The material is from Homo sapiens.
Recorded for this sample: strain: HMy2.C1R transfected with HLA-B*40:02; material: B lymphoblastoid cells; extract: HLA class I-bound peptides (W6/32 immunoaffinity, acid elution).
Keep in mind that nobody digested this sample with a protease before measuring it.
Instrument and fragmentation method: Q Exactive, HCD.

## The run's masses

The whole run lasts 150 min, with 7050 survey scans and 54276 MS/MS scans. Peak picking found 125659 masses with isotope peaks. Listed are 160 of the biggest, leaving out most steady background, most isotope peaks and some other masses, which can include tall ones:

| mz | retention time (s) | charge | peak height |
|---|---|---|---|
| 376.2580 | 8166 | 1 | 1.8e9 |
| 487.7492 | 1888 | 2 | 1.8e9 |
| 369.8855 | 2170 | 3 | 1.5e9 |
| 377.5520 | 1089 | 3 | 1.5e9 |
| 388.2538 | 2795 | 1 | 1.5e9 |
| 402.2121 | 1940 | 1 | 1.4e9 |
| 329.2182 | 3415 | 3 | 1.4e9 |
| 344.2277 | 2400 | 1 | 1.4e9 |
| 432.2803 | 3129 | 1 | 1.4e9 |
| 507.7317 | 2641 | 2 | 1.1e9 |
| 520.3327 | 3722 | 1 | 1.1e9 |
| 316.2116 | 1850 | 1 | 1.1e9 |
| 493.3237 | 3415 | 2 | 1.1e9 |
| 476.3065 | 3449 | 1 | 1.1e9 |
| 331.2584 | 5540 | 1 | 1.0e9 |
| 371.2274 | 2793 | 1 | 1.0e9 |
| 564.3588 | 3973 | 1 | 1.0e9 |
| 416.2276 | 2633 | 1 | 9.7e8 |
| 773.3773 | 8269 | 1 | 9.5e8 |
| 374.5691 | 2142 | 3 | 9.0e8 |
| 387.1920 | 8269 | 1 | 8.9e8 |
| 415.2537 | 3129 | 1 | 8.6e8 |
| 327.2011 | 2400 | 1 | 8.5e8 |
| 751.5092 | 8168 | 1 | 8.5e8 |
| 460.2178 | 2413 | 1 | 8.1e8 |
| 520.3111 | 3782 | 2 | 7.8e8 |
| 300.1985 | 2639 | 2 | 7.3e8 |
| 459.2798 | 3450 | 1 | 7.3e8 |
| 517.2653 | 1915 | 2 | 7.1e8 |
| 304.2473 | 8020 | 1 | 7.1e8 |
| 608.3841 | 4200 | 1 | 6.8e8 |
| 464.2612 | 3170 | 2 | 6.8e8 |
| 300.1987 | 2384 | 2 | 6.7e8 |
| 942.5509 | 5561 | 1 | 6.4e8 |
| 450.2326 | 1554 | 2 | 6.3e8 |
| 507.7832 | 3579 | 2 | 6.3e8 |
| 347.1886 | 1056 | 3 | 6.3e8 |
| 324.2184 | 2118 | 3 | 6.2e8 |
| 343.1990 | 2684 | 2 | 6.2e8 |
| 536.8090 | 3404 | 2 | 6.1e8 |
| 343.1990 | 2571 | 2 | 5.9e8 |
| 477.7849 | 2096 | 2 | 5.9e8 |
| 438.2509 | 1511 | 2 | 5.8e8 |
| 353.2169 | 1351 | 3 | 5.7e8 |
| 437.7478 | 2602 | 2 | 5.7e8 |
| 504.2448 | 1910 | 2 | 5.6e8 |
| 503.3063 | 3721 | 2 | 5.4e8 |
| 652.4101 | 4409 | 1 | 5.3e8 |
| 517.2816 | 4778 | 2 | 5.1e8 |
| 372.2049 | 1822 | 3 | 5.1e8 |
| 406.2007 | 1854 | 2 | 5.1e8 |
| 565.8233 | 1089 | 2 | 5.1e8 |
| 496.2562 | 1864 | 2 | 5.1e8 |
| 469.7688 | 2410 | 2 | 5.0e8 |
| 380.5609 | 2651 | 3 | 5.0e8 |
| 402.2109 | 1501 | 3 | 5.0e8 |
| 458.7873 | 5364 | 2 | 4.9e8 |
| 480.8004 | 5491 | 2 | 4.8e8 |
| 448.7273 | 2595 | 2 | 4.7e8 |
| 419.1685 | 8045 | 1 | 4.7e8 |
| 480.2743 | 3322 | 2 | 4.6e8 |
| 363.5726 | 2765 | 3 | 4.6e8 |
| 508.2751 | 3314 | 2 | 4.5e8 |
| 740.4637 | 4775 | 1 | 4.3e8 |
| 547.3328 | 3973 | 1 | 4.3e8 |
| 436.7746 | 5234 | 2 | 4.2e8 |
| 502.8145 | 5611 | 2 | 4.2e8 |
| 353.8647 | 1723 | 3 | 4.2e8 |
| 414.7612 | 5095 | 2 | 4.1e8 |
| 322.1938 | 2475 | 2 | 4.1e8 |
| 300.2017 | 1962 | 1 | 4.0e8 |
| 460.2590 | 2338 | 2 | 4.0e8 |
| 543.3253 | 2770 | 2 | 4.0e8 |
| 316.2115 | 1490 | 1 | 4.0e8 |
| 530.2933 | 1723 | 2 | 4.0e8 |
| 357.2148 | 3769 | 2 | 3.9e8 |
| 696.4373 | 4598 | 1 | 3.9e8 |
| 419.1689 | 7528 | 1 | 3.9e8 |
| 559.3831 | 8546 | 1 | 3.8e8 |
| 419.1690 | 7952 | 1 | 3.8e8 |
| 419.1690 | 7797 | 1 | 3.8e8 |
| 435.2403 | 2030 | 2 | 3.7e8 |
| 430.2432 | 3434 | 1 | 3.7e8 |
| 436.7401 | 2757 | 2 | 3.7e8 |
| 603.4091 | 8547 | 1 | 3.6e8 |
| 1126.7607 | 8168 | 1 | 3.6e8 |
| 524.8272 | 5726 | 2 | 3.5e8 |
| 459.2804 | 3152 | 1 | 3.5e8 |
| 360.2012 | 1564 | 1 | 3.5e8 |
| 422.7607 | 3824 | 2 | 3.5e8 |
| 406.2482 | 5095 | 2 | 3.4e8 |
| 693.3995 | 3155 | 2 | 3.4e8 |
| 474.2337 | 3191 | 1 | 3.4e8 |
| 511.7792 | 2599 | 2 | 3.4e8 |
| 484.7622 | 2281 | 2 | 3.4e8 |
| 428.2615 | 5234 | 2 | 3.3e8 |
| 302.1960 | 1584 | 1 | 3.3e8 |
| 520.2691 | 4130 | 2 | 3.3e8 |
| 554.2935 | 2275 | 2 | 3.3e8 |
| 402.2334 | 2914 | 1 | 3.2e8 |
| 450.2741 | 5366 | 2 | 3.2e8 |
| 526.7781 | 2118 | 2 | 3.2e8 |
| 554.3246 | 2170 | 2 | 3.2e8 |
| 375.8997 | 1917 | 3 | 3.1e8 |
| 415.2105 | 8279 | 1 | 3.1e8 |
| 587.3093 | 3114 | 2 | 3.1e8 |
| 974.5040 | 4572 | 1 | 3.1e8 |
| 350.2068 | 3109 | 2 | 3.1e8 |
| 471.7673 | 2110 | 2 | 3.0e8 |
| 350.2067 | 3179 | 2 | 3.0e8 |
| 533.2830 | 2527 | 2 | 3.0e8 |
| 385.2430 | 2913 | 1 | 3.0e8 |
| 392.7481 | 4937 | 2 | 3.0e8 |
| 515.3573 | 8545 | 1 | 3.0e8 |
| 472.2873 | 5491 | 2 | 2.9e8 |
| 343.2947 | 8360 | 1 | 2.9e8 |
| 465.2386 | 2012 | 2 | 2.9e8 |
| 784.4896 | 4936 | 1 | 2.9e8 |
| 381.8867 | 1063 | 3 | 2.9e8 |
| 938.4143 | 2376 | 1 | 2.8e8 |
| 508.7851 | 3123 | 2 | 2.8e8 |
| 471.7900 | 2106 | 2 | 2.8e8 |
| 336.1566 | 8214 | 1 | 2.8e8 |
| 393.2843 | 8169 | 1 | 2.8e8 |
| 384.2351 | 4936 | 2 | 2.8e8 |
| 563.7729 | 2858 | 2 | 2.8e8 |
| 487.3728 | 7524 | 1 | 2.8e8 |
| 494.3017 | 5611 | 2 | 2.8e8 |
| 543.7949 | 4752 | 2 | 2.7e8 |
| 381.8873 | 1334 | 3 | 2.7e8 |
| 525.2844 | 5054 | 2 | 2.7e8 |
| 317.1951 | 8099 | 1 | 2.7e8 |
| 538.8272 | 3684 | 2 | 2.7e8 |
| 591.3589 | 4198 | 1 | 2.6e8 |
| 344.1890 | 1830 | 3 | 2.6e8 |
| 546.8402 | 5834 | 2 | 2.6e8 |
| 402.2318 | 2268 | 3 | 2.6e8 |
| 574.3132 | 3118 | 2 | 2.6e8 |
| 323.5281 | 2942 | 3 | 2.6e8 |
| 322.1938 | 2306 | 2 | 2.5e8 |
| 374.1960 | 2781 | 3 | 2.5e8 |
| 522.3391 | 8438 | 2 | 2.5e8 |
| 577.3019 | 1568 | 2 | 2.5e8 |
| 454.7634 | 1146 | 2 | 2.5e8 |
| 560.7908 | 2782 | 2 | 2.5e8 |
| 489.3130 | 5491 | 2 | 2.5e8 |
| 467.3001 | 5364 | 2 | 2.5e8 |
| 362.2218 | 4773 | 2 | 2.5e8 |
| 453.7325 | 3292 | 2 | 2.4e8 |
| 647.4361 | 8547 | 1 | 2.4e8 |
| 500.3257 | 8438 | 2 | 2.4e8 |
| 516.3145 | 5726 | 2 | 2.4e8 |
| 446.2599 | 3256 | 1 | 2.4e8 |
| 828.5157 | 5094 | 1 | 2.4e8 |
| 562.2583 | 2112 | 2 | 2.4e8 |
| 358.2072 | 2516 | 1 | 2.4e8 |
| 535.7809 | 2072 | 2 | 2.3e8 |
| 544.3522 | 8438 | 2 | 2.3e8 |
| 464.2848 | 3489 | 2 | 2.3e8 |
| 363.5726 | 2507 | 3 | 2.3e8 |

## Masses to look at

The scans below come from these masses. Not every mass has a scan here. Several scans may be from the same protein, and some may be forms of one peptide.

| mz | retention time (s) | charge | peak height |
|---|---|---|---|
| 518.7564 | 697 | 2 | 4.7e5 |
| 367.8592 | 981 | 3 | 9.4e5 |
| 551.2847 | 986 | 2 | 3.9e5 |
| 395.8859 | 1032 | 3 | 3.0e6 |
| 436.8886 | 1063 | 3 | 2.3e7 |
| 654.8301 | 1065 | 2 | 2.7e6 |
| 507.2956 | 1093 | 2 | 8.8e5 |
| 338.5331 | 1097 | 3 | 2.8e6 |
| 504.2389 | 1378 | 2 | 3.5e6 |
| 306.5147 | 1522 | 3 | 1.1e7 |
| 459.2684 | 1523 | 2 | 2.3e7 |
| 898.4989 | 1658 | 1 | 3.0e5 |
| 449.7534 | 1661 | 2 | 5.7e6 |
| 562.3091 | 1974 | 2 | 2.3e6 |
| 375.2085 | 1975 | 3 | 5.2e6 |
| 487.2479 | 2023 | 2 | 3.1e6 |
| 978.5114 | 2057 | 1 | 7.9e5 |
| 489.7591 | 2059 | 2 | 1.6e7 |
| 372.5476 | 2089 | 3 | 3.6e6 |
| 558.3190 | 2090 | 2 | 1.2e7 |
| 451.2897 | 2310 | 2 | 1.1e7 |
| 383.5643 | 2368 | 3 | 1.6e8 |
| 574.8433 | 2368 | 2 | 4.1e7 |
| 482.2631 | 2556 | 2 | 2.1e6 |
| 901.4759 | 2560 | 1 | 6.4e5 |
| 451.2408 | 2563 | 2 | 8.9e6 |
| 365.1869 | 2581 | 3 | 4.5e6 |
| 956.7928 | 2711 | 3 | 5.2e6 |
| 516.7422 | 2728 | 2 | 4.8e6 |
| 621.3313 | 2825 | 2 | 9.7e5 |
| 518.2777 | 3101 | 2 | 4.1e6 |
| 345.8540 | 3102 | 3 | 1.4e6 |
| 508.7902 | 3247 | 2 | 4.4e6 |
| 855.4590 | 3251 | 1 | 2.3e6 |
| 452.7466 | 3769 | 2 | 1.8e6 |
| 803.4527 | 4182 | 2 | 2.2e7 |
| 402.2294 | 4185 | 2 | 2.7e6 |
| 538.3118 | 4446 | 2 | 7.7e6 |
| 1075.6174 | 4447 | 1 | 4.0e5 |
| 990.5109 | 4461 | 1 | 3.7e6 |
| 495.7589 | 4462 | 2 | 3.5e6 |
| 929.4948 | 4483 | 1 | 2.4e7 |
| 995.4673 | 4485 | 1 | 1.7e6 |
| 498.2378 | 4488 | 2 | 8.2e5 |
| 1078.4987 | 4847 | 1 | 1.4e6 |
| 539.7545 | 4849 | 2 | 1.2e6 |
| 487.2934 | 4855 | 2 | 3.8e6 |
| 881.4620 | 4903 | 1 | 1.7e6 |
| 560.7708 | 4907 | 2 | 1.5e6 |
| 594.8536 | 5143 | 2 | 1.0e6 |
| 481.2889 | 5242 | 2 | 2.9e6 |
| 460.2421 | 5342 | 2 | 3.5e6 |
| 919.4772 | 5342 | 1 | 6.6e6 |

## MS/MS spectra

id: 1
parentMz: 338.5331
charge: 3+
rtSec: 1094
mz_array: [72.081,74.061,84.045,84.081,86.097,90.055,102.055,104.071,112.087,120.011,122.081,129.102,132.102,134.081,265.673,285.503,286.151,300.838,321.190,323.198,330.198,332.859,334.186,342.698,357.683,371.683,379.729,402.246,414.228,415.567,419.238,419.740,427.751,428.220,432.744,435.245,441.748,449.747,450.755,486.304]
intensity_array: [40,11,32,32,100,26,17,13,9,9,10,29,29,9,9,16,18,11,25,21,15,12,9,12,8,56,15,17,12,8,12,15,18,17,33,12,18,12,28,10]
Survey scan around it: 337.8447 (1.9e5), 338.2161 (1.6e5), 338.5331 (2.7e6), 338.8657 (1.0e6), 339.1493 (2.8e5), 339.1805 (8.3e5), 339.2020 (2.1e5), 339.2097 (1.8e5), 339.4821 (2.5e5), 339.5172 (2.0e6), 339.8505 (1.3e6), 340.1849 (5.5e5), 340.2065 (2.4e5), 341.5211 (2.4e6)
Matched peaks: 86.097 is L/I immonium | 432.744 is b7-H2O^2+ | 84.081 is K-NH3 immonium | 84.045 is E-H2O immonium | 132.102 is y1 | 286.151 is b2 | 441.748 is b7^2+ | 102.055 is E immonium | 342.698 is b5^2+ | 332.859 is precursor-NH3^3+ | 74.061 is T immonium | 486.304 is y4 | 334.186 is b5-NH3^2+ | 112.087 is R-NH3 immonium
Top hit: RENKRPTL
Estimated confidence: 0.99

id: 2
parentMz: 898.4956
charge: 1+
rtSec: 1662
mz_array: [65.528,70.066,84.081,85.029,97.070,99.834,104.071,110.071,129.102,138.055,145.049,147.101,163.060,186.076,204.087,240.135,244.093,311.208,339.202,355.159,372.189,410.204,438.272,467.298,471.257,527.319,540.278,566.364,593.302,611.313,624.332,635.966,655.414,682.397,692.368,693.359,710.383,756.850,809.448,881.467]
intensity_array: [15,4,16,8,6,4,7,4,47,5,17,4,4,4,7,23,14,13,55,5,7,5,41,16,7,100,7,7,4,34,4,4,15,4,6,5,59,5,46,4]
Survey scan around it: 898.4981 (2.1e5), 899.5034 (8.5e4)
Matched peaks: 527.319 is y6 | 710.383 is b7 | 339.202 is int. PAAV | 809.448 is b8 | 438.272 is int. PAAVV | 611.313 is b6 | 240.135 is int. PAA | 84.081 is K-NH3 immonium | 655.414 is y7 | 244.093 is b2 | 540.278 is b5 | 372.189 is b3 | 692.368 is b7-H2O | 693.359 is b7-NH3 | 593.302 is b6-H2O | 70.066 is P immonium | 881.467 is precursor-NH3
Top hit: NEKPAAVVA
Estimated confidence: 0.99

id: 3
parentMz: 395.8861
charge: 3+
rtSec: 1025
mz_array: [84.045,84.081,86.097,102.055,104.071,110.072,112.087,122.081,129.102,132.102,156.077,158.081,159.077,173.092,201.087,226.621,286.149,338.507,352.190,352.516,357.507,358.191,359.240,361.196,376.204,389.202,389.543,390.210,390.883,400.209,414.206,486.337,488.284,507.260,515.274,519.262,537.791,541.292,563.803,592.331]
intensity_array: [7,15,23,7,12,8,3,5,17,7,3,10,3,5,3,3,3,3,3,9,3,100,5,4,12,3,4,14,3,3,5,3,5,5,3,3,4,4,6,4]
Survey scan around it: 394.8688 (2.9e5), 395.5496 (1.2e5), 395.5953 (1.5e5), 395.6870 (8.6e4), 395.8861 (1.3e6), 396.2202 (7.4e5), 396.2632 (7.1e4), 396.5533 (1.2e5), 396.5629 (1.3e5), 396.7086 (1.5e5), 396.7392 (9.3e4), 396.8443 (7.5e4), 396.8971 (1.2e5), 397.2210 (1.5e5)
Matched peaks: 86.097 is L/I immonium | 390.210 is precursor-NH3^3+ | 132.102 is y1 | 102.055 is E immonium | 84.045 is E-H2O immonium | 414.206 is b6^2+ | 488.284 is y4 | 359.240 is y3 | 112.087 is R-NH3 immonium | 519.262 is b8-NH3^2+ | 515.274 is y8^2+
Top hit: RQREQEARL
Estimated confidence: 0.99

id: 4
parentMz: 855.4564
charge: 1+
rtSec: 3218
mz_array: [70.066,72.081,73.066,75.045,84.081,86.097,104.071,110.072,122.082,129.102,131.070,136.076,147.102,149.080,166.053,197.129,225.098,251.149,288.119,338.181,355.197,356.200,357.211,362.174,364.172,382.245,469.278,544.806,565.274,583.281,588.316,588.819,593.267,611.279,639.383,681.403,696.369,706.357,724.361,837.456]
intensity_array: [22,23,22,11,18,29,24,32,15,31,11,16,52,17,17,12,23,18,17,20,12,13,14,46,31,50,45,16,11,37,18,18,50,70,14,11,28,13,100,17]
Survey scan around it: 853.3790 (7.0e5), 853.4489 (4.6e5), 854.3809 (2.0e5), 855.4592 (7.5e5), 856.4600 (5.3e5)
Matched peaks: 724.361 is b7 | 611.279 is b6 | 382.245 is y3 | 593.267 is b6-H2O | 469.278 is y4 | 583.281 is a6 | 110.072 is H immonium | 86.097 is L/I immonium | 696.369 is a7 | 225.098 is int. SH | 72.081 is V immonium | 338.181 is int. SHL | 251.149 is int. HL | 288.119 is b3 | 639.383 is y6 | 706.357 is b7-H2O
Top hit: SEAVSHLL
Estimated confidence: 0.99

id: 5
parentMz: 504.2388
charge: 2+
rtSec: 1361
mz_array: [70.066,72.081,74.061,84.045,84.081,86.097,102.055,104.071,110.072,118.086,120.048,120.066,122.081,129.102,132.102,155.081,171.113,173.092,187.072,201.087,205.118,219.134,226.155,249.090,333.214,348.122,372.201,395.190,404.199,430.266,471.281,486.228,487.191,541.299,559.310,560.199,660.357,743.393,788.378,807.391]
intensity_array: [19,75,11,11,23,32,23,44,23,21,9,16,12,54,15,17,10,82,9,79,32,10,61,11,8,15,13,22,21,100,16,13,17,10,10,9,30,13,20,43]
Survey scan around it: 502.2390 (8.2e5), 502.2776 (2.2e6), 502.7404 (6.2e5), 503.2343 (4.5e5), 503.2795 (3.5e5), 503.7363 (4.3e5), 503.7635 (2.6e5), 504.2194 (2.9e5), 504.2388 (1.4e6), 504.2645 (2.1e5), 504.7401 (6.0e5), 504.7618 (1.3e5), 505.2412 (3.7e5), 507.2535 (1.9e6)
Matched peaks: 430.266 is y4 | 173.092 is a2 | 201.087 is b2 | 72.081 is V immonium | 226.155 is int. PK | 807.391 is y7 | 205.118 is y2 | 660.357 is y6 | 102.055 is E immonium | 84.081 is K-NH3 immonium | 395.190 is y7-H2O^2+ | 118.086 is y1 | 404.199 is y7^2+ | 70.066 is P immonium | 348.122 is b3 | 743.393 is y7-CH4SO | 372.201 is y7-CH4SO^2+ | 249.090 is int. M[Oxidation]T | 84.045 is E-H2O immonium | 74.061 is T immonium | 559.310 is y5 | 541.299 is y5-H2O | 560.199 is b5-H2O | 333.214 is y3
Top hit: AEM[Oxidation]TEPKSV
Estimated confidence: 0.99

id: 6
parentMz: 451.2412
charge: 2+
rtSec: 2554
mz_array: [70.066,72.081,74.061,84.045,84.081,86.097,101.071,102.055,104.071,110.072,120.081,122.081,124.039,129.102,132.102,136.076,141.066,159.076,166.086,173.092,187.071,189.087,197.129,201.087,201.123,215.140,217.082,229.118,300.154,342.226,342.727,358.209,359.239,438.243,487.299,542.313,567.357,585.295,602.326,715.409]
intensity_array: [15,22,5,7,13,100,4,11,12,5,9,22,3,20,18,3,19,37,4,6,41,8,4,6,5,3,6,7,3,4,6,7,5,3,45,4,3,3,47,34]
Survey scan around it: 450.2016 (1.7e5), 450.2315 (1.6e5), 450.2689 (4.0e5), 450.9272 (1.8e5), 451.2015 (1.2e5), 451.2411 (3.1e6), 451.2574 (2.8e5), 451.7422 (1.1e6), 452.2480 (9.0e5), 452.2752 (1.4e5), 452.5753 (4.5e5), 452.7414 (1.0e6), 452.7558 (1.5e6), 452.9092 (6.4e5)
Matched peaks: 86.097 is L/I immonium | 602.326 is y5 | 487.299 is y4 | 187.071 is b2 | 159.076 is a2 | 715.409 is y6 | 132.102 is y1 | 102.055 is E immonium | 358.209 is y6^2+ | 229.118 is int. LD | 84.045 is E-H2O immonium | 201.123 is int. LD-CO | 359.239 is y3 | 101.071 is Q immonium | 300.154 is b3 | 585.295 is y5-NH3
Top hit: GELDQRAL
Estimated confidence: 0.99

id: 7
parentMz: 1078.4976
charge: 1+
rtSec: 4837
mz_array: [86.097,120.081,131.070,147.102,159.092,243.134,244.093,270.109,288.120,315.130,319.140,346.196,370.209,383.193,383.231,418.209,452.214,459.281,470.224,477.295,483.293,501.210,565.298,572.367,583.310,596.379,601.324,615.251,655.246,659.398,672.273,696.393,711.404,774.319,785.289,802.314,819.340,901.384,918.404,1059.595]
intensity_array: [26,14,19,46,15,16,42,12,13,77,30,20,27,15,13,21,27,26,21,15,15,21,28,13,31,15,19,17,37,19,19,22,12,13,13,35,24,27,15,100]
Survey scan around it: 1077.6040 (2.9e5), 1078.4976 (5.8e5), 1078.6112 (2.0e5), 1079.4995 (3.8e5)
Matched peaks: 315.130 is b3 | 244.093 is b2 | 655.246 is b6-NH3 | 802.314 is b7-NH3 | 319.140 is int. NGF | 901.384 is b8-NH3 | 819.340 is b7 | 501.210 is b4 | 418.209 is int. NGFV | 672.273 is b6 | 615.251 is b5 | 159.092 is W immonium | 918.404 is b8 | 120.081 is F immonium
Top hit: NEAWNGFVAA
Estimated confidence: 0.99

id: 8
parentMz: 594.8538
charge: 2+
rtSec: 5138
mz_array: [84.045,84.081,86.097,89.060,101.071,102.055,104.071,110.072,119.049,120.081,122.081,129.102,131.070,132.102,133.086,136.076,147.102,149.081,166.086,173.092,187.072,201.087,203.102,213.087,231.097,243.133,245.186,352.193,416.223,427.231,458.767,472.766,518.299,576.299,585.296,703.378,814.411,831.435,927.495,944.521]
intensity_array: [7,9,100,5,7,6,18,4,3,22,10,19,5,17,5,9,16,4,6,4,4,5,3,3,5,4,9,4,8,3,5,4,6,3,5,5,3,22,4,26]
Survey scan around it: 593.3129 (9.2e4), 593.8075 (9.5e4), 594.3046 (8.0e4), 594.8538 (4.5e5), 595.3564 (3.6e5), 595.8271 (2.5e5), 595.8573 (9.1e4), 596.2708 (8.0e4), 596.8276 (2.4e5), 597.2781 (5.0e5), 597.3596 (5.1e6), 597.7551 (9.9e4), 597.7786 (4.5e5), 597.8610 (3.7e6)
Matched peaks: 86.097 is L/I immonium | 944.521 is b8 | 831.435 is b7 | 120.081 is F immonium | 132.102 is y1 | 84.081 is K-NH3 immonium | 245.186 is y2 | 416.223 is b7^2+ | 101.071 is Q immonium | 84.045 is E-H2O immonium | 102.055 is E immonium | 518.299 is b4 | 703.378 is b6 | 927.495 is b8-NH3 | 352.193 is b6^2+ | 472.766 is b8^2+ | 427.231 is int. IGQQ | 814.411 is b7-NH3
Top hit: KEFIGQQLIL
Estimated confidence: 0.99

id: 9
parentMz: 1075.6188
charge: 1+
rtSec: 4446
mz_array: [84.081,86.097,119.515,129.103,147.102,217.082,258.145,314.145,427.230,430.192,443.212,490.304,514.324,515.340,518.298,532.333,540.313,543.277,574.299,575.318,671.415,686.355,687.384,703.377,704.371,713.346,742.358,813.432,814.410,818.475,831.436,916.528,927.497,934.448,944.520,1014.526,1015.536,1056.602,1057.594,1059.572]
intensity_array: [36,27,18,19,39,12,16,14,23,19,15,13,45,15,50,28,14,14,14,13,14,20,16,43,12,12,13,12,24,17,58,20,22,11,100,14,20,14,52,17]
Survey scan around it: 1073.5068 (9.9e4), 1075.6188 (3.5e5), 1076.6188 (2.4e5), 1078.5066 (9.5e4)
Relative to scan 8, this peptide measures about 113.08 Da lighter. Shared peaks include scan 8's b4, b6, b7 and b8.
Matched peaks: 944.520 is b8 | 831.436 is b7 | 518.298 is b4 | 703.377 is b6 | 84.081 is K-NH3 immonium | 86.097 is L/I immonium | 814.410 is b7-NH3 | 427.230 is int. IGQQ | 927.497 is b8-NH3 | 916.528 is a8 | 686.355 is b6-NH3 | 818.475 is y7 | 258.145 is b2 | 314.145 is int. GQQ | 671.415 is y6 | 575.318 is b5 | 490.304 is a4 | 813.432 is b7-H2O
Top hit: KEFIGQQLI
Estimated confidence: 0.99

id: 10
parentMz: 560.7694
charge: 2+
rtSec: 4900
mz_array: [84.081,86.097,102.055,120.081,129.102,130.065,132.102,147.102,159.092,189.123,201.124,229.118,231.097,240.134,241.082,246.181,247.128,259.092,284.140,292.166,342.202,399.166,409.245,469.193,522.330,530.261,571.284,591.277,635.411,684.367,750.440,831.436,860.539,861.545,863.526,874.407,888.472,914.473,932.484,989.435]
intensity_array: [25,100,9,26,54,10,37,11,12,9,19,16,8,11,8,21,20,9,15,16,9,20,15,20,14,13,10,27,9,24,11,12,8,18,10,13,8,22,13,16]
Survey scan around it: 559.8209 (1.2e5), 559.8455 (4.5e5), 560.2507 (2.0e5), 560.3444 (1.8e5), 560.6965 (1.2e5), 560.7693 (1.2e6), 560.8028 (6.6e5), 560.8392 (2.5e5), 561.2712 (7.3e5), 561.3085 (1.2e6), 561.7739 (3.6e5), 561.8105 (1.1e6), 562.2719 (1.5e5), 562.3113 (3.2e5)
Matched peaks: 86.097 is L/I immonium | 132.102 is y1 | 591.277 is b5 | 120.081 is F immonium | 84.081 is K-NH3 immonium | 247.128 is y2 | 399.166 is int. PWD | 229.118 is y2-H2O | 989.435 is b8 | 284.140 is int. PW | 874.407 is b7 | 530.261 is y4 | 159.092 is W immonium | 240.134 is b2-H2O | 102.055 is E immonium
Top hit: KEFGEPWDL
Estimated confidence: 0.90
Further peaks fit a co-eluting peptide: EELDIIYKV (2+), giving 246.181 is y2 | 259.092 is b2 | 409.245 is y3 | 522.330 is y4 | 635.411 is y5 | 750.440 is y6 | 863.526 is y7

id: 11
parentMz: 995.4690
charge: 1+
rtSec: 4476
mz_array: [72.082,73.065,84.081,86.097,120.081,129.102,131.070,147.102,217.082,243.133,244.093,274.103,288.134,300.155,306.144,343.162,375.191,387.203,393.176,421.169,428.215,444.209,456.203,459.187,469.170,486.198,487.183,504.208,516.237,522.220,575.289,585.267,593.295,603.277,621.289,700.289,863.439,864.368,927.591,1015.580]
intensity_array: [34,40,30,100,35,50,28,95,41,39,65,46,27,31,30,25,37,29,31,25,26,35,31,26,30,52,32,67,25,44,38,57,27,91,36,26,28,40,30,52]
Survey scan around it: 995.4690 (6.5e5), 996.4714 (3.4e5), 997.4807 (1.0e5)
Matched peaks: 86.097 is L/I immonium | 603.277 is b6-H2O | 504.208 is b5-H2O | 274.103 is b3 | 522.220 is b5 | 217.082 is b2 | 864.368 is b8 | 243.133 is y2-H2O | 375.191 is y3 | 621.289 is b6 | 444.209 is int. TVNE | 120.081 is F immonium | 72.082 is V immonium | 393.176 is a4 | 306.144 is int. GFT | 593.295 is a6 | 288.134 is int. GFT-H2O | 421.169 is b4 | 343.162 is int. VNE
Top hit: SEGFTVNEI
Estimated confidence: 0.99

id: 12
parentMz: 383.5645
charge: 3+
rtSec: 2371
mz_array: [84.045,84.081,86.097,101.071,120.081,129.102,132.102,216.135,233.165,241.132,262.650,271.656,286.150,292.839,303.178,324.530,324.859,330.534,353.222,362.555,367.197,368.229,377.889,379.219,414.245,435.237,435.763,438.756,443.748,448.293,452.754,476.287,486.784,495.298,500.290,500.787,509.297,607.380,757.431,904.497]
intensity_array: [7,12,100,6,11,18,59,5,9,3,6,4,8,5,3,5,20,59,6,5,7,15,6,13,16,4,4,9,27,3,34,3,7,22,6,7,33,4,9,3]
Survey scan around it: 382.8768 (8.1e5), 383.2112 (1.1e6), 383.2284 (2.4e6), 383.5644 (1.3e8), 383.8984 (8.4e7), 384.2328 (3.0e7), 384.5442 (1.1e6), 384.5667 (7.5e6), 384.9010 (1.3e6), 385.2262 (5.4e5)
Matched peaks: 86.097 is L/I immonium | 132.102 is y1 | 452.754 is b7^2+ | 509.297 is b8^2+ | 443.748 is b7-H2O^2+ | 414.245 is b3 | 379.219 is b6^2+ | 84.081 is K-NH3 immonium | 120.081 is F immonium | 757.431 is b6 | 286.150 is b2 | 500.787 is b8-NH3^2+ | 84.045 is E-H2O immonium | 377.889 is precursor-NH3^3+ | 262.650 is b4-H2O^2+ | 500.290 is b8-H2O^2+ | 101.071 is Q immonium | 216.135 is int. SK | 271.656 is b4^2+ | 607.380 is y5 | 904.497 is b7 | 476.287 is int. SKFI
Top hit: REKQSKFIL
Estimated confidence: 0.99

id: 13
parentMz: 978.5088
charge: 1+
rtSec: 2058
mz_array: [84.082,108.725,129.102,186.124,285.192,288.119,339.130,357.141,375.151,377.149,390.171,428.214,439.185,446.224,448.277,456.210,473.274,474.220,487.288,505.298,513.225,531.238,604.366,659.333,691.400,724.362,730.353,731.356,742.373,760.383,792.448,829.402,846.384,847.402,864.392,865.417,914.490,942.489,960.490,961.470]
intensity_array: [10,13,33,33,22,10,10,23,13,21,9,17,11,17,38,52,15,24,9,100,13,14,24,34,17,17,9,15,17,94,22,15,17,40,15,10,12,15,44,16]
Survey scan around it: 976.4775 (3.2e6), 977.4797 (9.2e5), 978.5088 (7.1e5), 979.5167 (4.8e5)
Matched peaks: 505.298 is y5 | 760.383 is b8 | 456.210 is b5-H2O | 448.277 is y4 | 659.333 is b7 | 186.124 is int. GK | 474.220 is b5 | 604.366 is y6 | 792.448 is y8 | 285.192 is int. VGK | 446.224 is a5 | 742.373 is b8-H2O | 691.400 is y7 | 829.402 is b9-H2O | 531.238 is b6 | 513.225 is b6-H2O | 375.151 is b4 | 288.119 is b3 | 84.082 is K-NH3 immonium | 487.288 is y5-H2O
Top hit: GETSVGKTSL
Estimated confidence: 0.99

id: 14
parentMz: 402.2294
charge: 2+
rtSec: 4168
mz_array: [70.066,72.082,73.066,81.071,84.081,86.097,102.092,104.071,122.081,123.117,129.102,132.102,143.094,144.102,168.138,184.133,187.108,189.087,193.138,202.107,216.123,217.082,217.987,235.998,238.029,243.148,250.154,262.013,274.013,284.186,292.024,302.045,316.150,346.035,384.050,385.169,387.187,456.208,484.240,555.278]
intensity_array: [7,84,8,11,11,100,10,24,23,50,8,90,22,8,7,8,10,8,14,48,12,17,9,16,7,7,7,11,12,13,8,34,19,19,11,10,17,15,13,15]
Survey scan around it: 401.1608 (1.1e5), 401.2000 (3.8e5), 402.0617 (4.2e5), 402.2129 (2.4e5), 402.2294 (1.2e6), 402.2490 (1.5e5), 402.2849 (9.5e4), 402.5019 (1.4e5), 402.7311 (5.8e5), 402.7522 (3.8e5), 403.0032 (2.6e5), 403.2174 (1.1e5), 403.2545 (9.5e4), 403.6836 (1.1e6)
Matched peaks: 86.097 is L/I immonium | 132.102 is y1 | 72.082 is V immonium | 316.150 is b3 | 387.187 is b4 | 217.082 is b2 | 555.278 is b6-H2O | 187.108 is int. VS | 189.087 is a2
Top hit: SEVAVSVL
Estimated confidence: 0.90

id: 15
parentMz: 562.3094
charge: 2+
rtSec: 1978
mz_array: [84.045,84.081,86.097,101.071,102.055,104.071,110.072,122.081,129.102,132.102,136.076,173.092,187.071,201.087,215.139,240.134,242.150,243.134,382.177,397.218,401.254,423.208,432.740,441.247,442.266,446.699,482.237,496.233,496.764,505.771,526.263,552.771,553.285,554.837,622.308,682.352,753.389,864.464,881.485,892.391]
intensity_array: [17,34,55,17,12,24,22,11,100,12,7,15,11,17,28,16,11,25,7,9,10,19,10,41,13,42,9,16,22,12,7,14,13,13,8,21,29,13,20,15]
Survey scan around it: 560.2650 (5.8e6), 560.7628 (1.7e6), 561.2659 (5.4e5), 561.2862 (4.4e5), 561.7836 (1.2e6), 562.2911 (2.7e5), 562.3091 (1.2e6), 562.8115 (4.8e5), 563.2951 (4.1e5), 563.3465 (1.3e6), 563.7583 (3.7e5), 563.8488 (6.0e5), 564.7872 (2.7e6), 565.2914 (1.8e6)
Matched peaks: 86.097 is L/I immonium | 441.247 is y8^2+ | 84.081 is K-NH3 immonium | 753.389 is y7 | 215.139 is a2 | 243.134 is b2 | 110.072 is H immonium | 496.764 is b9^2+ | 682.352 is y6 | 881.485 is y8 | 84.045 is E-H2O immonium | 101.071 is Q immonium | 864.464 is b8 | 442.266 is b4 | 505.771 is y9^2+ | 102.055 is E immonium | 132.102 is y1 | 242.150 is y2-H2O | 397.218 is y3 | 526.263 is y4
Top hit: LEKAGVEHQL
Estimated confidence: 0.99

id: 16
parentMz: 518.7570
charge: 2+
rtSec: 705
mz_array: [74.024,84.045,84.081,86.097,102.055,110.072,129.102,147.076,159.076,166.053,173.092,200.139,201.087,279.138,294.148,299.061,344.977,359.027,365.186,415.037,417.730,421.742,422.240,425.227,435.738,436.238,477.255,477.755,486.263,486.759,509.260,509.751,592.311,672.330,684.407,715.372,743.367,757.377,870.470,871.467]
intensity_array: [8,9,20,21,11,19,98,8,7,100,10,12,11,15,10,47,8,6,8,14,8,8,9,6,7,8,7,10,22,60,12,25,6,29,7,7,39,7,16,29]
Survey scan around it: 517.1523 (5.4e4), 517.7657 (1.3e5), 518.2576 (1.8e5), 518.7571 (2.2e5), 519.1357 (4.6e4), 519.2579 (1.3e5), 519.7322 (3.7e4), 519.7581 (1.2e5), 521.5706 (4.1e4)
Matched peaks: 166.053 is y1 | 486.759 is precursor-CH4SO^2+ | 743.367 is b7 | 871.467 is b8 | 672.330 is b6 | 509.751 is precursor-H2O^2+ | 84.081 is K-NH3 immonium | 102.055 is E immonium | 294.148 is y2 | 84.045 is E-H2O immonium | 436.238 is b8^2+ | 365.186 is y3 | 715.372 is a7
Top hit: REVGTEAKM[Oxidation]
Estimated confidence: 0.65
Other possibilities: other (confidence 0.35)

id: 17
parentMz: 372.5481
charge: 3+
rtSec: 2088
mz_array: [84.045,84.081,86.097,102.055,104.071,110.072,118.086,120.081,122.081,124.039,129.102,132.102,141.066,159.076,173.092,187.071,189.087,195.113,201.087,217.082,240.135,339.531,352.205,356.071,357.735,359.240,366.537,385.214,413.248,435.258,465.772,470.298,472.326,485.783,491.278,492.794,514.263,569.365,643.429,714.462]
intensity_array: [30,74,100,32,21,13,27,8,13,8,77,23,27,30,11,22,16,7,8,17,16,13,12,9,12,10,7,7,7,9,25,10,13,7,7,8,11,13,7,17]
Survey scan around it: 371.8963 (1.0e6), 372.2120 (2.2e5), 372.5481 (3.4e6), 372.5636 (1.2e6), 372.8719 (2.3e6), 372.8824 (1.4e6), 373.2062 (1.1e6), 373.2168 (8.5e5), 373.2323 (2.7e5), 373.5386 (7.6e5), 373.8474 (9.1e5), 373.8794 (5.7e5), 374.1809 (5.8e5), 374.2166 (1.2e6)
Matched peaks: 86.097 is L/I immonium | 84.081 is K-NH3 immonium | 102.055 is E immonium | 84.045 is E-H2O immonium | 118.086 is y1 | 240.135 is b2-H2O | 569.365 is b5 | 470.298 is b4 | 435.258 is b8^2+
Top hit: KEIVVKGDEV
Estimated confidence: 0.90

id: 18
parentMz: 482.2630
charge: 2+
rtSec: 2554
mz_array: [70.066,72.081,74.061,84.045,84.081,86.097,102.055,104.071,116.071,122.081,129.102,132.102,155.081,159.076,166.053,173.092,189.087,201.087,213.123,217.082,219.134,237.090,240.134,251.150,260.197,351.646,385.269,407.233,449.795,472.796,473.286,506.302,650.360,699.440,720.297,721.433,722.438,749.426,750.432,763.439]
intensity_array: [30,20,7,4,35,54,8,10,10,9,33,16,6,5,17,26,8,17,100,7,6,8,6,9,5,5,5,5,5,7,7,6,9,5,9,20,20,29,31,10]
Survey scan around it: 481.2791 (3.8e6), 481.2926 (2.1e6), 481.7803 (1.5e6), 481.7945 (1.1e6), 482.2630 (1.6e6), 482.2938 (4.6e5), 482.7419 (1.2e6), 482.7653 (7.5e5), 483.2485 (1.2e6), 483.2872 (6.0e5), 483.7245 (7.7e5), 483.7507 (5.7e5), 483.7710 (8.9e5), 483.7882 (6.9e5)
Matched peaks: 86.097 is L/I immonium | 84.081 is K-NH3 immonium | 173.092 is a2 | 72.081 is V immonium | 201.087 is b2 | 132.102 is y1 | 763.439 is y7 | 102.055 is E immonium | 74.061 is T immonium | 506.302 is y4 | 407.233 is y3 | 699.440 is y7-CH4SO | 260.197 is y2 | 84.045 is E-H2O immonium
Top hit: AEGTVVM[Oxidation]KL
Estimated confidence: 0.99

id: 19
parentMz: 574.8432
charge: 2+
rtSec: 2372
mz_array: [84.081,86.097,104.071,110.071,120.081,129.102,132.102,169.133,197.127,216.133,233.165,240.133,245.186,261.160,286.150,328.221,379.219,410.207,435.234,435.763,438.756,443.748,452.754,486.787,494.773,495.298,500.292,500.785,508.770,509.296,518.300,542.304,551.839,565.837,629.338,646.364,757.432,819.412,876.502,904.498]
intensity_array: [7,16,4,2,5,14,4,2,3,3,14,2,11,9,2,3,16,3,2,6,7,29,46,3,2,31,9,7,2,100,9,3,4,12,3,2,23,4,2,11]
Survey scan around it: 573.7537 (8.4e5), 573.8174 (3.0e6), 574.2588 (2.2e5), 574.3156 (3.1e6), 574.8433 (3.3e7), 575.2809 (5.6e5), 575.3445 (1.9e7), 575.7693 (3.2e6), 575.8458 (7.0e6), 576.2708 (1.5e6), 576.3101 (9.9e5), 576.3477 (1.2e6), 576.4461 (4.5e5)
Same neutral mass as scan 12, at another charge and at about the same time. Recurring here: that scan's b2, b6, b6^2+, b7, b7^2+, b8^2+ and y1.
Matched peaks: 509.296 is b8^2+ | 452.754 is b7^2+ | 443.748 is b7-H2O^2+ | 757.432 is b6 | 379.219 is b6^2+ | 86.097 is L/I immonium | 233.165 is int. FI-CO | 565.837 is precursor-H2O^2+ | 904.498 is b7 | 245.186 is y2 | 261.160 is int. FI | 500.292 is b8-H2O^2+ | 84.081 is K-NH3 immonium | 500.785 is b8-NH3^2+ | 120.081 is F immonium | 132.102 is y1 | 542.304 is b4 | 629.338 is b5 | 216.133 is int. SK | 876.502 is a7 | 286.150 is b2
Top hit: REKQSKFIL
Estimated confidence: 0.99

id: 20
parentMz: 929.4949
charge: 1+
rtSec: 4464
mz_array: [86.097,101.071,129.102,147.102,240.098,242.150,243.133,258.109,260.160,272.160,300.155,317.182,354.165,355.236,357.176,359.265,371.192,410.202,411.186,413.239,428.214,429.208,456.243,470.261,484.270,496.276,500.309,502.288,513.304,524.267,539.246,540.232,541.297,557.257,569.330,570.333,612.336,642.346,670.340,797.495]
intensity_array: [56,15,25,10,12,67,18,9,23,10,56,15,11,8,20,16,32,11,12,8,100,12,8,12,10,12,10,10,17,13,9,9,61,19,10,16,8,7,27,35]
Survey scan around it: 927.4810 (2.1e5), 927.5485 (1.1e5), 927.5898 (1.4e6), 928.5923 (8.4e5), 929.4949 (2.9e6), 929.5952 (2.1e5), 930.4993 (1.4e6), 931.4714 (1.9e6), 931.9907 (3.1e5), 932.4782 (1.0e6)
Matched peaks: 428.214 is b4 | 242.150 is y2-H2O | 541.297 is b5 | 86.097 is L/I immonium | 300.155 is b3 | 371.192 is y3-H2O | 670.340 is b6 | 260.160 is y2 | 357.176 is int. DIQ | 243.133 is int. IE | 513.304 is a5 | 101.071 is Q immonium | 524.267 is b5-NH3 | 470.261 is int. DIQI | 240.098 is int. EQ-H2O | 411.186 is b4-NH3 | 410.202 is b4-H2O | 502.288 is y4 | 272.160 is a3 | 258.109 is int. EQ | 612.336 is y5-H2O | 355.236 is int. IQI | 642.346 is a6
Top hit: ADIQIEQL
Estimated confidence: 0.80
Other possibilities: VAEQLEQL (confidence 0.05)

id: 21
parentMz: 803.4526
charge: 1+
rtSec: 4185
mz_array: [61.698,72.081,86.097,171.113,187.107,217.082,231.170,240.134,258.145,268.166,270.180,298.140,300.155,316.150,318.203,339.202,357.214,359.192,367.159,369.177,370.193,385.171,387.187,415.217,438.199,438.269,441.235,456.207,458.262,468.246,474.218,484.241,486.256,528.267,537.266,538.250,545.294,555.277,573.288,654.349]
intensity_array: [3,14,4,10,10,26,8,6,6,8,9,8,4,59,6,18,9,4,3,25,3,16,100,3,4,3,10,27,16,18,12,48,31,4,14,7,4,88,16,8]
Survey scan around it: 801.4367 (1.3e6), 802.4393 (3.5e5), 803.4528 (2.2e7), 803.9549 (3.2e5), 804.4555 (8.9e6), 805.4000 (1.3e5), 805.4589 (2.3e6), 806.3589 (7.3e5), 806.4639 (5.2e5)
Same neutral mass as scan 14, in a different charge state and at about the same time. The peaks in common include that scan's b2, b3 and b4.
Matched peaks: 387.187 is b4 | 555.277 is b6-H2O | 316.150 is b3 | 486.256 is b5 | 217.082 is b2 | 369.177 is b4-H2O | 468.246 is b5-H2O | 573.288 is b6 | 458.262 is a5 | 72.081 is V immonium | 171.113 is int. VA | 187.107 is int. VS | 357.214 is int. VAVS | 270.180 is int. VAV | 231.170 is y2 | 654.349 is b7-H2O | 318.203 is y3 | 258.145 is int. AVS | 240.134 is int. AVS-H2O | 359.192 is a4 | 300.155 is int. EVA | 545.294 is a6 | 86.097 is L/I immonium
Top hit: SEVAVSVL
Estimated confidence: 0.99

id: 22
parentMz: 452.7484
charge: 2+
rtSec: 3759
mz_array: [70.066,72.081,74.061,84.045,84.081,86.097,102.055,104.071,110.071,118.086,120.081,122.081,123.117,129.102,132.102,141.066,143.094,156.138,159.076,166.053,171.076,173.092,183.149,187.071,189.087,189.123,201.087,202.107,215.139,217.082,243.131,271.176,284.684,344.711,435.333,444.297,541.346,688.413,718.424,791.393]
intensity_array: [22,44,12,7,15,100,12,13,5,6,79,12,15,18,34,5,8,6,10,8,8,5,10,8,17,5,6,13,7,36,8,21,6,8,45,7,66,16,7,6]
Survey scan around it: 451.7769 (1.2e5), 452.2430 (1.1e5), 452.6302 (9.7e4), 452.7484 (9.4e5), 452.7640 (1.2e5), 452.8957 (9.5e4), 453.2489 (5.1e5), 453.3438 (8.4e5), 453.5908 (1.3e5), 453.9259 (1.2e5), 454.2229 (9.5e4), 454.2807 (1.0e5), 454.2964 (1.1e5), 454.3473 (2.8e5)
Matched peaks: 86.097 is L/I immonium | 120.081 is F immonium | 541.346 is y5 | 72.081 is V immonium | 217.082 is b2 | 132.102 is y1 | 70.066 is P immonium | 271.176 is y5^2+ | 189.087 is a2 | 688.413 is y6 | 74.061 is a1 | 344.711 is y6^2+ | 444.297 is y4
Top hit: TDFPGRVL
Estimated confidence: 0.75
Other possibilities: other (confidence 0.25)

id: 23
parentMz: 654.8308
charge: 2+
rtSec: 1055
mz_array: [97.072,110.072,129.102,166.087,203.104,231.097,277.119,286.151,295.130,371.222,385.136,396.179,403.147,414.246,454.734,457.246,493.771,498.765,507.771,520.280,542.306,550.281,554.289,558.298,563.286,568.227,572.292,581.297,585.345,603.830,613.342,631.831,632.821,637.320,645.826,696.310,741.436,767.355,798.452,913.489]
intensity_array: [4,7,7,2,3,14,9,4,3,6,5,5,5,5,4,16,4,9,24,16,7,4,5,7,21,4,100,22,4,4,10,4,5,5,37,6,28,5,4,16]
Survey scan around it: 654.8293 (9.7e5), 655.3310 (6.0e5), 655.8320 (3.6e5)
Matched peaks: 572.292 is b10^2+ | 645.826 is precursor-H2O^2+ | 741.436 is b6 | 507.771 is b9^2+ | 563.286 is b10-H2O^2+ | 457.246 is b8^2+ | 913.489 is b8 | 231.097 is int. TE | 613.342 is b5 | 277.119 is y2-H2O | 498.765 is b9-H2O^2+ | 542.306 is b4 | 371.222 is b6^2+ | 396.179 is y3 | 403.147 is int. GDTE | 414.246 is b3 | 767.355 is y7 | 286.151 is b2 | 568.227 is y5 | 798.452 is b7 | 585.345 is a5 | 295.130 is y2 | 203.104 is int. TE-CO | 166.087 is y1
Top hit: REKQAKGDTEF
Estimated confidence: 0.99

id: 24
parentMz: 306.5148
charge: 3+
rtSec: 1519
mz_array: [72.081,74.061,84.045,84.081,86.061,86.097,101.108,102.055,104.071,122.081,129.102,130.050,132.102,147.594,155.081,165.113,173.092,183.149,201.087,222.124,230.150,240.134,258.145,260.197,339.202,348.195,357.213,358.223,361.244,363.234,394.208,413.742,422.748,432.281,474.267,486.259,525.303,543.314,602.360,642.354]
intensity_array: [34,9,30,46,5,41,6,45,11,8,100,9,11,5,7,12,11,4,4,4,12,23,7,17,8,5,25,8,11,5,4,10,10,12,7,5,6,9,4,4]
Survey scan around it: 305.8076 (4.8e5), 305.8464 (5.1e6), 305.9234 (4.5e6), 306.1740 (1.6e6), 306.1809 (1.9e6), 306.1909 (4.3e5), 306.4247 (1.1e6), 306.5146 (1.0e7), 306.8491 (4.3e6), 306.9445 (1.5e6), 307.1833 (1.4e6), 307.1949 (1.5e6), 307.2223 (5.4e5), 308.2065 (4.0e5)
Matched peaks: 84.081 is K-NH3 immonium | 102.055 is E immonium | 86.097 is L/I immonium | 72.081 is V immonium | 84.045 is E-H2O immonium | 357.213 is b3 | 240.134 is b2-H2O | 260.197 is y2 | 230.150 is a2 | 432.281 is y4 | 361.244 is y3 | 132.102 is y1 | 74.061 is T immonium | 543.314 is y5-H2O | 339.202 is b3-H2O | 258.145 is b2 | 101.108 is a1 | 486.259 is b4
Top hit: KEVEATKL
Estimated confidence: 0.99

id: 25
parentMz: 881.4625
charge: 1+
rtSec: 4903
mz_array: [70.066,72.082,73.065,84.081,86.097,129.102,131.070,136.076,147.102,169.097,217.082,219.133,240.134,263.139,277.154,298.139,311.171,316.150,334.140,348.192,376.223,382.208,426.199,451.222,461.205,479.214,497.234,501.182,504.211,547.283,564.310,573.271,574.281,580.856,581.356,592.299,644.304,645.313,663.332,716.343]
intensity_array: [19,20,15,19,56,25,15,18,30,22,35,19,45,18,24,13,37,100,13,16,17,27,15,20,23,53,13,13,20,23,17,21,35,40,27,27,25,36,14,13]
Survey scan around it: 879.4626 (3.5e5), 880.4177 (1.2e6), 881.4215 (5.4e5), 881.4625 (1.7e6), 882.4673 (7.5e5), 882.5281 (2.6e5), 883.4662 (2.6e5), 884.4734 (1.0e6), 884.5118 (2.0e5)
Matched peaks: 316.150 is b3 | 86.097 is L/I immonium | 479.214 is b4 | 574.281 is b5-H2O | 217.082 is b2 | 592.299 is b5 | 277.154 is int. YL | 461.205 is b4-H2O | 72.082 is V immonium | 451.222 is a4 | 219.133 is y2 | 136.076 is Y immonium | 263.139 is int. VY | 376.223 is int. VYL | 348.192 is int. YLA | 663.332 is b6
Top hit: SEVYLASL
Estimated confidence: 0.99

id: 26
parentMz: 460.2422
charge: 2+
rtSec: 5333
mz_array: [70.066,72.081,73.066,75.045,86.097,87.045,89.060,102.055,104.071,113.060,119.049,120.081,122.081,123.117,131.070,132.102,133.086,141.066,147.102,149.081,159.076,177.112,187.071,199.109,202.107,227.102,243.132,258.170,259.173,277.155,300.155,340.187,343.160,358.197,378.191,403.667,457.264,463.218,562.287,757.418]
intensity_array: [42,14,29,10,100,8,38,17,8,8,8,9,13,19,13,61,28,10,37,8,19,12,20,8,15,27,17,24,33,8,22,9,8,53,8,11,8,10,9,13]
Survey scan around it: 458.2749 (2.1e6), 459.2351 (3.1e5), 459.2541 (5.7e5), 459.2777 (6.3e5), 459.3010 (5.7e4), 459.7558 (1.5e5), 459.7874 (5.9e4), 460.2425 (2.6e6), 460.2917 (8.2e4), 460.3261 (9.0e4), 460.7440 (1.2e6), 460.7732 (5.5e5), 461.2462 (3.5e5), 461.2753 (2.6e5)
Matched peaks: 86.097 is L/I immonium | 132.102 is y1 | 358.197 is y3 | 70.066 is P immonium | 227.102 is int. PE | 300.155 is b3 | 187.071 is b2 | 159.076 is a2 | 243.132 is y2-H2O | 102.055 is E immonium | 72.081 is V immonium | 463.218 is b4 | 562.287 is b5 | 340.187 is y3-H2O | 199.109 is int. PE-CO | 457.264 is y4 | 277.155 is int. IY
Top hit: GEIYVPEL
Estimated confidence: 0.99

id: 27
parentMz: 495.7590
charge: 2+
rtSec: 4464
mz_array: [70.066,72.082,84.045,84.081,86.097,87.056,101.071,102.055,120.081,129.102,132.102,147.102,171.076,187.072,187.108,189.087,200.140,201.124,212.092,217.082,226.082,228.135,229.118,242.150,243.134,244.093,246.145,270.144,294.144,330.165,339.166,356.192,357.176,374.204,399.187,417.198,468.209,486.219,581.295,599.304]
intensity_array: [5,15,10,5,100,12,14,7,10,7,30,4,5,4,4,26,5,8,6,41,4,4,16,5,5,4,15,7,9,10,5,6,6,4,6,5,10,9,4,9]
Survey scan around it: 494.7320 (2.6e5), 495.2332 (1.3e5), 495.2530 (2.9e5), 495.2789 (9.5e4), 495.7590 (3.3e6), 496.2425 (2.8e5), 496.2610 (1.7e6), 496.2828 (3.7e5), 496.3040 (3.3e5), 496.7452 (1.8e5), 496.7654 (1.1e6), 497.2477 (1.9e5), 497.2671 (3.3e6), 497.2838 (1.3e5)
Matched peaks: 86.097 is L/I immonium | 217.082 is b2 | 132.102 is y1 | 189.087 is a2 | 229.118 is y2-NH3 | 246.145 is y2 | 101.071 is Q immonium | 87.056 is N immonium | 84.045 is E-H2O immonium | 330.165 is b3 | 486.219 is b5-H2O | 599.304 is b6-H2O | 201.124 is int. LS | 102.055 is E immonium | 357.176 is y3-NH3 | 356.192 is y3-H2O | 399.187 is b4-H2O | 242.150 is int. IQ | 417.198 is b4 | 243.134 is int. EL | 374.204 is y3 | 228.135 is y2-H2O
Top hit: SELSSIQNL
Estimated confidence: 0.99

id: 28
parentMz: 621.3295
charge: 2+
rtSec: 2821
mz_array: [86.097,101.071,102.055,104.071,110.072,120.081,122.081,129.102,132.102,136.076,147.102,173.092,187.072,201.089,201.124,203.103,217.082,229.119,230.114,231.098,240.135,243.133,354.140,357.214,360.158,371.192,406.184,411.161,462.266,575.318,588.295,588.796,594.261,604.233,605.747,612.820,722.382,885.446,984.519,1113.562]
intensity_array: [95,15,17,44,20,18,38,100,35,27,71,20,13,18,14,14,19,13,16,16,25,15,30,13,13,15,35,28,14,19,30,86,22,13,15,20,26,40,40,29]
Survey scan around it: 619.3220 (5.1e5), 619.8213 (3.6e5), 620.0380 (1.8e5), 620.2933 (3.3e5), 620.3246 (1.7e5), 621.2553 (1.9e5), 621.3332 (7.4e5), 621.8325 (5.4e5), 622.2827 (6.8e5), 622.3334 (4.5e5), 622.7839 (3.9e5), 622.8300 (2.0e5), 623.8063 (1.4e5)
Matched peaks: 984.519 is y8 | 885.446 is y7 | 1113.562 is y9 | 136.076 is Y immonium | 722.382 is y6 | 240.135 is b2-H2O | 612.820 is precursor-NH3^2+ | 575.318 is y5 | 120.081 is F immonium | 102.055 is y1-H2O | 201.124 is y2-H2O | 357.214 is b3
Top hit: KEVYFAERVT
Estimated confidence: 0.99

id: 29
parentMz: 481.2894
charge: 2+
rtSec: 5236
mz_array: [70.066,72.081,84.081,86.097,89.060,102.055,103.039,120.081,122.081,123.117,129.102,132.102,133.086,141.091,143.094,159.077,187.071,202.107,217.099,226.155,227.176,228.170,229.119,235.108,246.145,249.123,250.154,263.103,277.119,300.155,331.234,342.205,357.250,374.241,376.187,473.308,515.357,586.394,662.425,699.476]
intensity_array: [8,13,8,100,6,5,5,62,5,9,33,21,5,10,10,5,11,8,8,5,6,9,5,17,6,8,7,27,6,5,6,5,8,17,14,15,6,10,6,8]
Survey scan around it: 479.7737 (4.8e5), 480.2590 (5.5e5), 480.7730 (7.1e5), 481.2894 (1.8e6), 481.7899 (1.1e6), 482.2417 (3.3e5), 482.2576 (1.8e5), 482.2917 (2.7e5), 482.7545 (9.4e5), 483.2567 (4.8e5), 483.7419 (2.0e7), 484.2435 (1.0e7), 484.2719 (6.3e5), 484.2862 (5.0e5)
Matched peaks: 86.097 is L/I immonium | 120.081 is F immonium | 263.103 is b2 | 132.102 is y1 | 374.241 is y3 | 235.108 is a2 | 473.308 is y4 | 376.187 is b3 | 72.081 is V immonium | 586.394 is y5 | 228.170 is int. VK | 699.476 is y6 | 84.081 is K-NH3 immonium | 227.176 is int. LL | 246.145 is y2 | 229.119 is y2-NH3 | 342.205 is int. DLL
Top hit: FDLLVKNL
Estimated confidence: 0.99

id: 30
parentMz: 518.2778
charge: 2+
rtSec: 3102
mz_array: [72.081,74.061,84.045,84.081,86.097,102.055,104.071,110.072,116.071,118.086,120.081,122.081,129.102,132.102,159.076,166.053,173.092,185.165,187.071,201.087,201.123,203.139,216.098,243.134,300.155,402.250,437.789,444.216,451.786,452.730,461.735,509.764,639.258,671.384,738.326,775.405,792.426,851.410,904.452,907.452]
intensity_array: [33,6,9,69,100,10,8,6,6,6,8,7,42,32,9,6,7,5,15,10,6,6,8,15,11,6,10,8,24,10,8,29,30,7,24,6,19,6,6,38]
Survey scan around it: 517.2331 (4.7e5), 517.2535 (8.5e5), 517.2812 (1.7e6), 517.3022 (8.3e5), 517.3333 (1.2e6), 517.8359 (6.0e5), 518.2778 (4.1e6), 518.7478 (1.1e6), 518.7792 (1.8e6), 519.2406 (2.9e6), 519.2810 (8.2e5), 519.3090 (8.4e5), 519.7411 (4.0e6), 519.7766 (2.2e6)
Matched peaks: 86.097 is L/I immonium | 84.081 is K-NH3 immonium | 907.452 is y7 | 132.102 is y1 | 509.764 is precursor-NH3^2+ | 792.426 is y6 | 243.134 is y2-H2O | 452.730 is b7^2+ | 102.055 is E immonium | 84.045 is E-H2O immonium | 120.081 is F immonium | 444.216 is b7-NH3^2+ | 904.452 is b7 | 775.405 is b6
Top hit: KDFQQKEL
Estimated confidence: 0.85
Other possibilities: other (confidence 0.15)

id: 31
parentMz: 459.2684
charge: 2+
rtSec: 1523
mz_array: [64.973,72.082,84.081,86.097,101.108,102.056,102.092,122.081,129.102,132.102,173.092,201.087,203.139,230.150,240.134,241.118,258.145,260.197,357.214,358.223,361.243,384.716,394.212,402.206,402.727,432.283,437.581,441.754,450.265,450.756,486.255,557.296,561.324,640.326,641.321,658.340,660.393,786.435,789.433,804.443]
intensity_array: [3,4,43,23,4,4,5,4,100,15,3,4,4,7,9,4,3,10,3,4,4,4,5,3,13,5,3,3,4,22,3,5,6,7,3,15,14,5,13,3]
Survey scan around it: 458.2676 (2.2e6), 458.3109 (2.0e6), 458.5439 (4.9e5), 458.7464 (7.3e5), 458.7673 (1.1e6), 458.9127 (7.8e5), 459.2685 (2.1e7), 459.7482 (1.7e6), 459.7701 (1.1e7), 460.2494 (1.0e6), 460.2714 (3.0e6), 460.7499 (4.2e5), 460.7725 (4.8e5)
The same neutral mass as scan 24, in a different charge state and at about the same time. Recurring here: scan 24's b2, b3, b4, y1, y2, y3 and y4.
Matched peaks: 84.081 is K-NH3 immonium | 86.097 is L/I immonium | 450.756 is precursor-NH3^2+ | 132.102 is y1 | 658.340 is b6 | 660.393 is y6 | 789.433 is y7 | 260.197 is y2 | 240.134 is b2-H2O | 640.326 is b6-H2O | 230.150 is a2 | 561.324 is y5 | 557.296 is b5 | 432.283 is y4 | 786.435 is b7 | 201.087 is int. EA | 72.082 is V immonium | 361.243 is y3 | 102.056 is E immonium | 241.118 is b2-NH3 | 450.265 is precursor-H2O^2+ | 101.108 is a1 | 384.716 is b7-H2O^2+ | 173.092 is int. AT | 357.214 is b3 | 486.255 is b4 | 258.145 is b2
Top hit: KEVEATKL
Estimated confidence: 0.99

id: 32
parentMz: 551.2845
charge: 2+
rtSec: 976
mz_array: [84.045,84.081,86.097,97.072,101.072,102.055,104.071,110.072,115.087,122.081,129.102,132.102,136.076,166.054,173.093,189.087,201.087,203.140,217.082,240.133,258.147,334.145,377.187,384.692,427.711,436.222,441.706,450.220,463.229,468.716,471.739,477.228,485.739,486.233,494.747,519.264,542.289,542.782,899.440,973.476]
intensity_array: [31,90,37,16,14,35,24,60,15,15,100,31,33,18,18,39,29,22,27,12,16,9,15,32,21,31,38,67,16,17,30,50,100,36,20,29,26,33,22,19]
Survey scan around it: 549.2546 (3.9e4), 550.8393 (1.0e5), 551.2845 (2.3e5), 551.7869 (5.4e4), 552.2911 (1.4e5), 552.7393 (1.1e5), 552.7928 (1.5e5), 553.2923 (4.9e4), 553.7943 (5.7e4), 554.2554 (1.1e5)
Matched peaks: 485.739 is b8^2+ | 84.081 is K-NH3 immonium | 450.220 is b7^2+ | 477.228 is b8-NH3^2+ | 441.706 is b7-NH3^2+ | 86.097 is L/I immonium | 102.055 is E immonium | 542.782 is precursor-NH3^2+ | 84.045 is E-H2O immonium | 132.102 is y1 | 542.289 is precursor-H2O^2+ | 203.140 is y2 | 899.440 is b7 | 973.476 is y8 | 258.147 is b2 | 377.187 is b6-NH3^2+ | 101.072 is Q immonium | 240.133 is b2-H2O
Top hit: KERNQNEAL
Estimated confidence: 0.99

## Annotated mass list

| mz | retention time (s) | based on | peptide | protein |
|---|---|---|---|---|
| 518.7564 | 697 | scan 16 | REVGTEAKM[Oxidation] (uncertain) | PAAF1, if the peptide is right |
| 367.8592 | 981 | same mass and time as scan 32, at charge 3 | KERNQNEAL | TTC4 |
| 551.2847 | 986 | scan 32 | KERNQNEAL | TTC4 |
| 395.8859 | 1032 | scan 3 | RQREQEARL | TCHP |
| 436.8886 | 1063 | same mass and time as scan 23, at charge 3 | REKQAKGDTEF | CACYBP |
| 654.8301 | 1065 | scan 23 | REKQAKGDTEF | CACYBP |
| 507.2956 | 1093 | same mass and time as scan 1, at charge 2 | RENKRPTL | MDN1 |
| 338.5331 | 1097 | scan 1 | RENKRPTL | MDN1 |
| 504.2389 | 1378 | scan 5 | AEM[Oxidation]TEPKSV | ABCG1 |
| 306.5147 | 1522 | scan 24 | KEVEATKL | TCHP |
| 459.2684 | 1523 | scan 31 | KEVEATKL | TCHP |
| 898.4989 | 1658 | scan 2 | NEKPAAVVA | CACYBP |
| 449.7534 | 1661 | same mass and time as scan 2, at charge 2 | NEKPAAVVA | CACYBP |
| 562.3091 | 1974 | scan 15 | LEKAGVEHQL | AURKA |
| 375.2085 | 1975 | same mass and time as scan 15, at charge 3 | LEKAGVEHQL | AURKA |
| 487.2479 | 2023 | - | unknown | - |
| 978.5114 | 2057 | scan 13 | GETSVGKTSL | MDN1 |
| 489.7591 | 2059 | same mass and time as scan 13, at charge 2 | GETSVGKTSL | MDN1 |
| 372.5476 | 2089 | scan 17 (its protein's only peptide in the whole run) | KEIVVKGDEV | CDC73 (rests on one peptide) |
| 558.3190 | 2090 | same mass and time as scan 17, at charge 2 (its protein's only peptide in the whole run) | KEIVVKGDEV | CDC73 (rests on one peptide) |
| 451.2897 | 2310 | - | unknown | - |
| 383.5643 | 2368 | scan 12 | REKQSKFIL | AURKA |
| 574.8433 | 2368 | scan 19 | REKQSKFIL | AURKA |
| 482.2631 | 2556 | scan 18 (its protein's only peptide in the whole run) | AEGTVVM[Oxidation]KL | GAS8 (rests on one peptide) |
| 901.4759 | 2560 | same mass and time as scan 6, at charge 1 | GELDQRAL | MDN1 |
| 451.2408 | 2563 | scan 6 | GELDQRAL | MDN1 |
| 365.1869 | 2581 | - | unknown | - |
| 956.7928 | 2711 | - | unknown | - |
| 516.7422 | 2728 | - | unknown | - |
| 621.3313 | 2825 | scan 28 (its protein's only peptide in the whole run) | KEVYFAERVT | CRIP1 (rests on one peptide) |
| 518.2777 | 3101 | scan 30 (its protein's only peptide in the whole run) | KDFQQKEL | PPP1R9A (rests on one peptide) |
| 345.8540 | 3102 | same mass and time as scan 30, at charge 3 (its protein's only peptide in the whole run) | KDFQQKEL | PPP1R9A (rests on one peptide) |
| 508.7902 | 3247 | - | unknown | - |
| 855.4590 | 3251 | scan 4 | SEAVSHLL | MDN1 |
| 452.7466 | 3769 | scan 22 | TDFPGRVL (uncertain) | TIMM29, if the peptide is right |
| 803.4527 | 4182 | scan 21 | SEVAVSVL | NCAPG |
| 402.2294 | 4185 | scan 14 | SEVAVSVL | NCAPG |
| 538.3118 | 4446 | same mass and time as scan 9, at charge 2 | KEFIGQQLI | NCAPG |
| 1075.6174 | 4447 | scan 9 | KEFIGQQLI | NCAPG |
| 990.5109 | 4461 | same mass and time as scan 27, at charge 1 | SELSSIQNL | MDN1 |
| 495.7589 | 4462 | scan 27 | SELSSIQNL | MDN1 |
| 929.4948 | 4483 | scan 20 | ADIQIEQL (uncertain) | - |
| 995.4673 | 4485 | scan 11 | SEGFTVNEI | PAAF1 |
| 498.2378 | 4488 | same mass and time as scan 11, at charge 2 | SEGFTVNEI | PAAF1 |
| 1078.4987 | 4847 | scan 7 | NEAWNGFVAA | APOL1 |
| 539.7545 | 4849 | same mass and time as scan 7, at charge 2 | NEAWNGFVAA | APOL1 |
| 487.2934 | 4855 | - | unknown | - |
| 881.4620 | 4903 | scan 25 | SEVYLASL | CCDC32 |
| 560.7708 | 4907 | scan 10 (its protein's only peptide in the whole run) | KEFGEPWDL | TARS2 (rests on one peptide) |
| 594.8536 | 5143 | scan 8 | KEFIGQQLIL | NCAPG |
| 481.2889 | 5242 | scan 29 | FDLLVKNL | CACYBP |
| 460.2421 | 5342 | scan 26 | GEIYVPEL | MDN1 |
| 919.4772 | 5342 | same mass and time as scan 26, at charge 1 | GEIYVPEL | MDN1 |

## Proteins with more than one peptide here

- Scans 1, 4, 6, 13, 26 and 27: 6 peptides of Midasin (MDN1, Q9NU22). These scans cover residues 533-540, 1084-1093, 1844-1851, 3514-3521, 3735-3742 and 4010-4018 of its 5596 residues.
- Scans 2, 23 and 29: 3 peptides of Calcyclin-binding protein (CACYBP, Q9HB71). These scans cover residues 57-65, 113-120 and 218-228 of its 228 residues.
- Scans 3, 24 and 31: 2 peptides of Trichoplein keratin filament-binding protein (TCHP, Q9BT92). These scans cover residues 22-30 and 230-237 of its 498 residues.
- Scans 8, 9, 14 and 21: 3 peptides of Condensin complex subunit 3 (NCAPG, Q9BPX3). These scans cover residues 294-301 and 398-407 of its 1015 residues.
- Scans 12, 15 and 19: 2 peptides of Aurora kinase A (AURKA, O14965). These scans cover residues 151-159 and 169-178 of its 403 residues.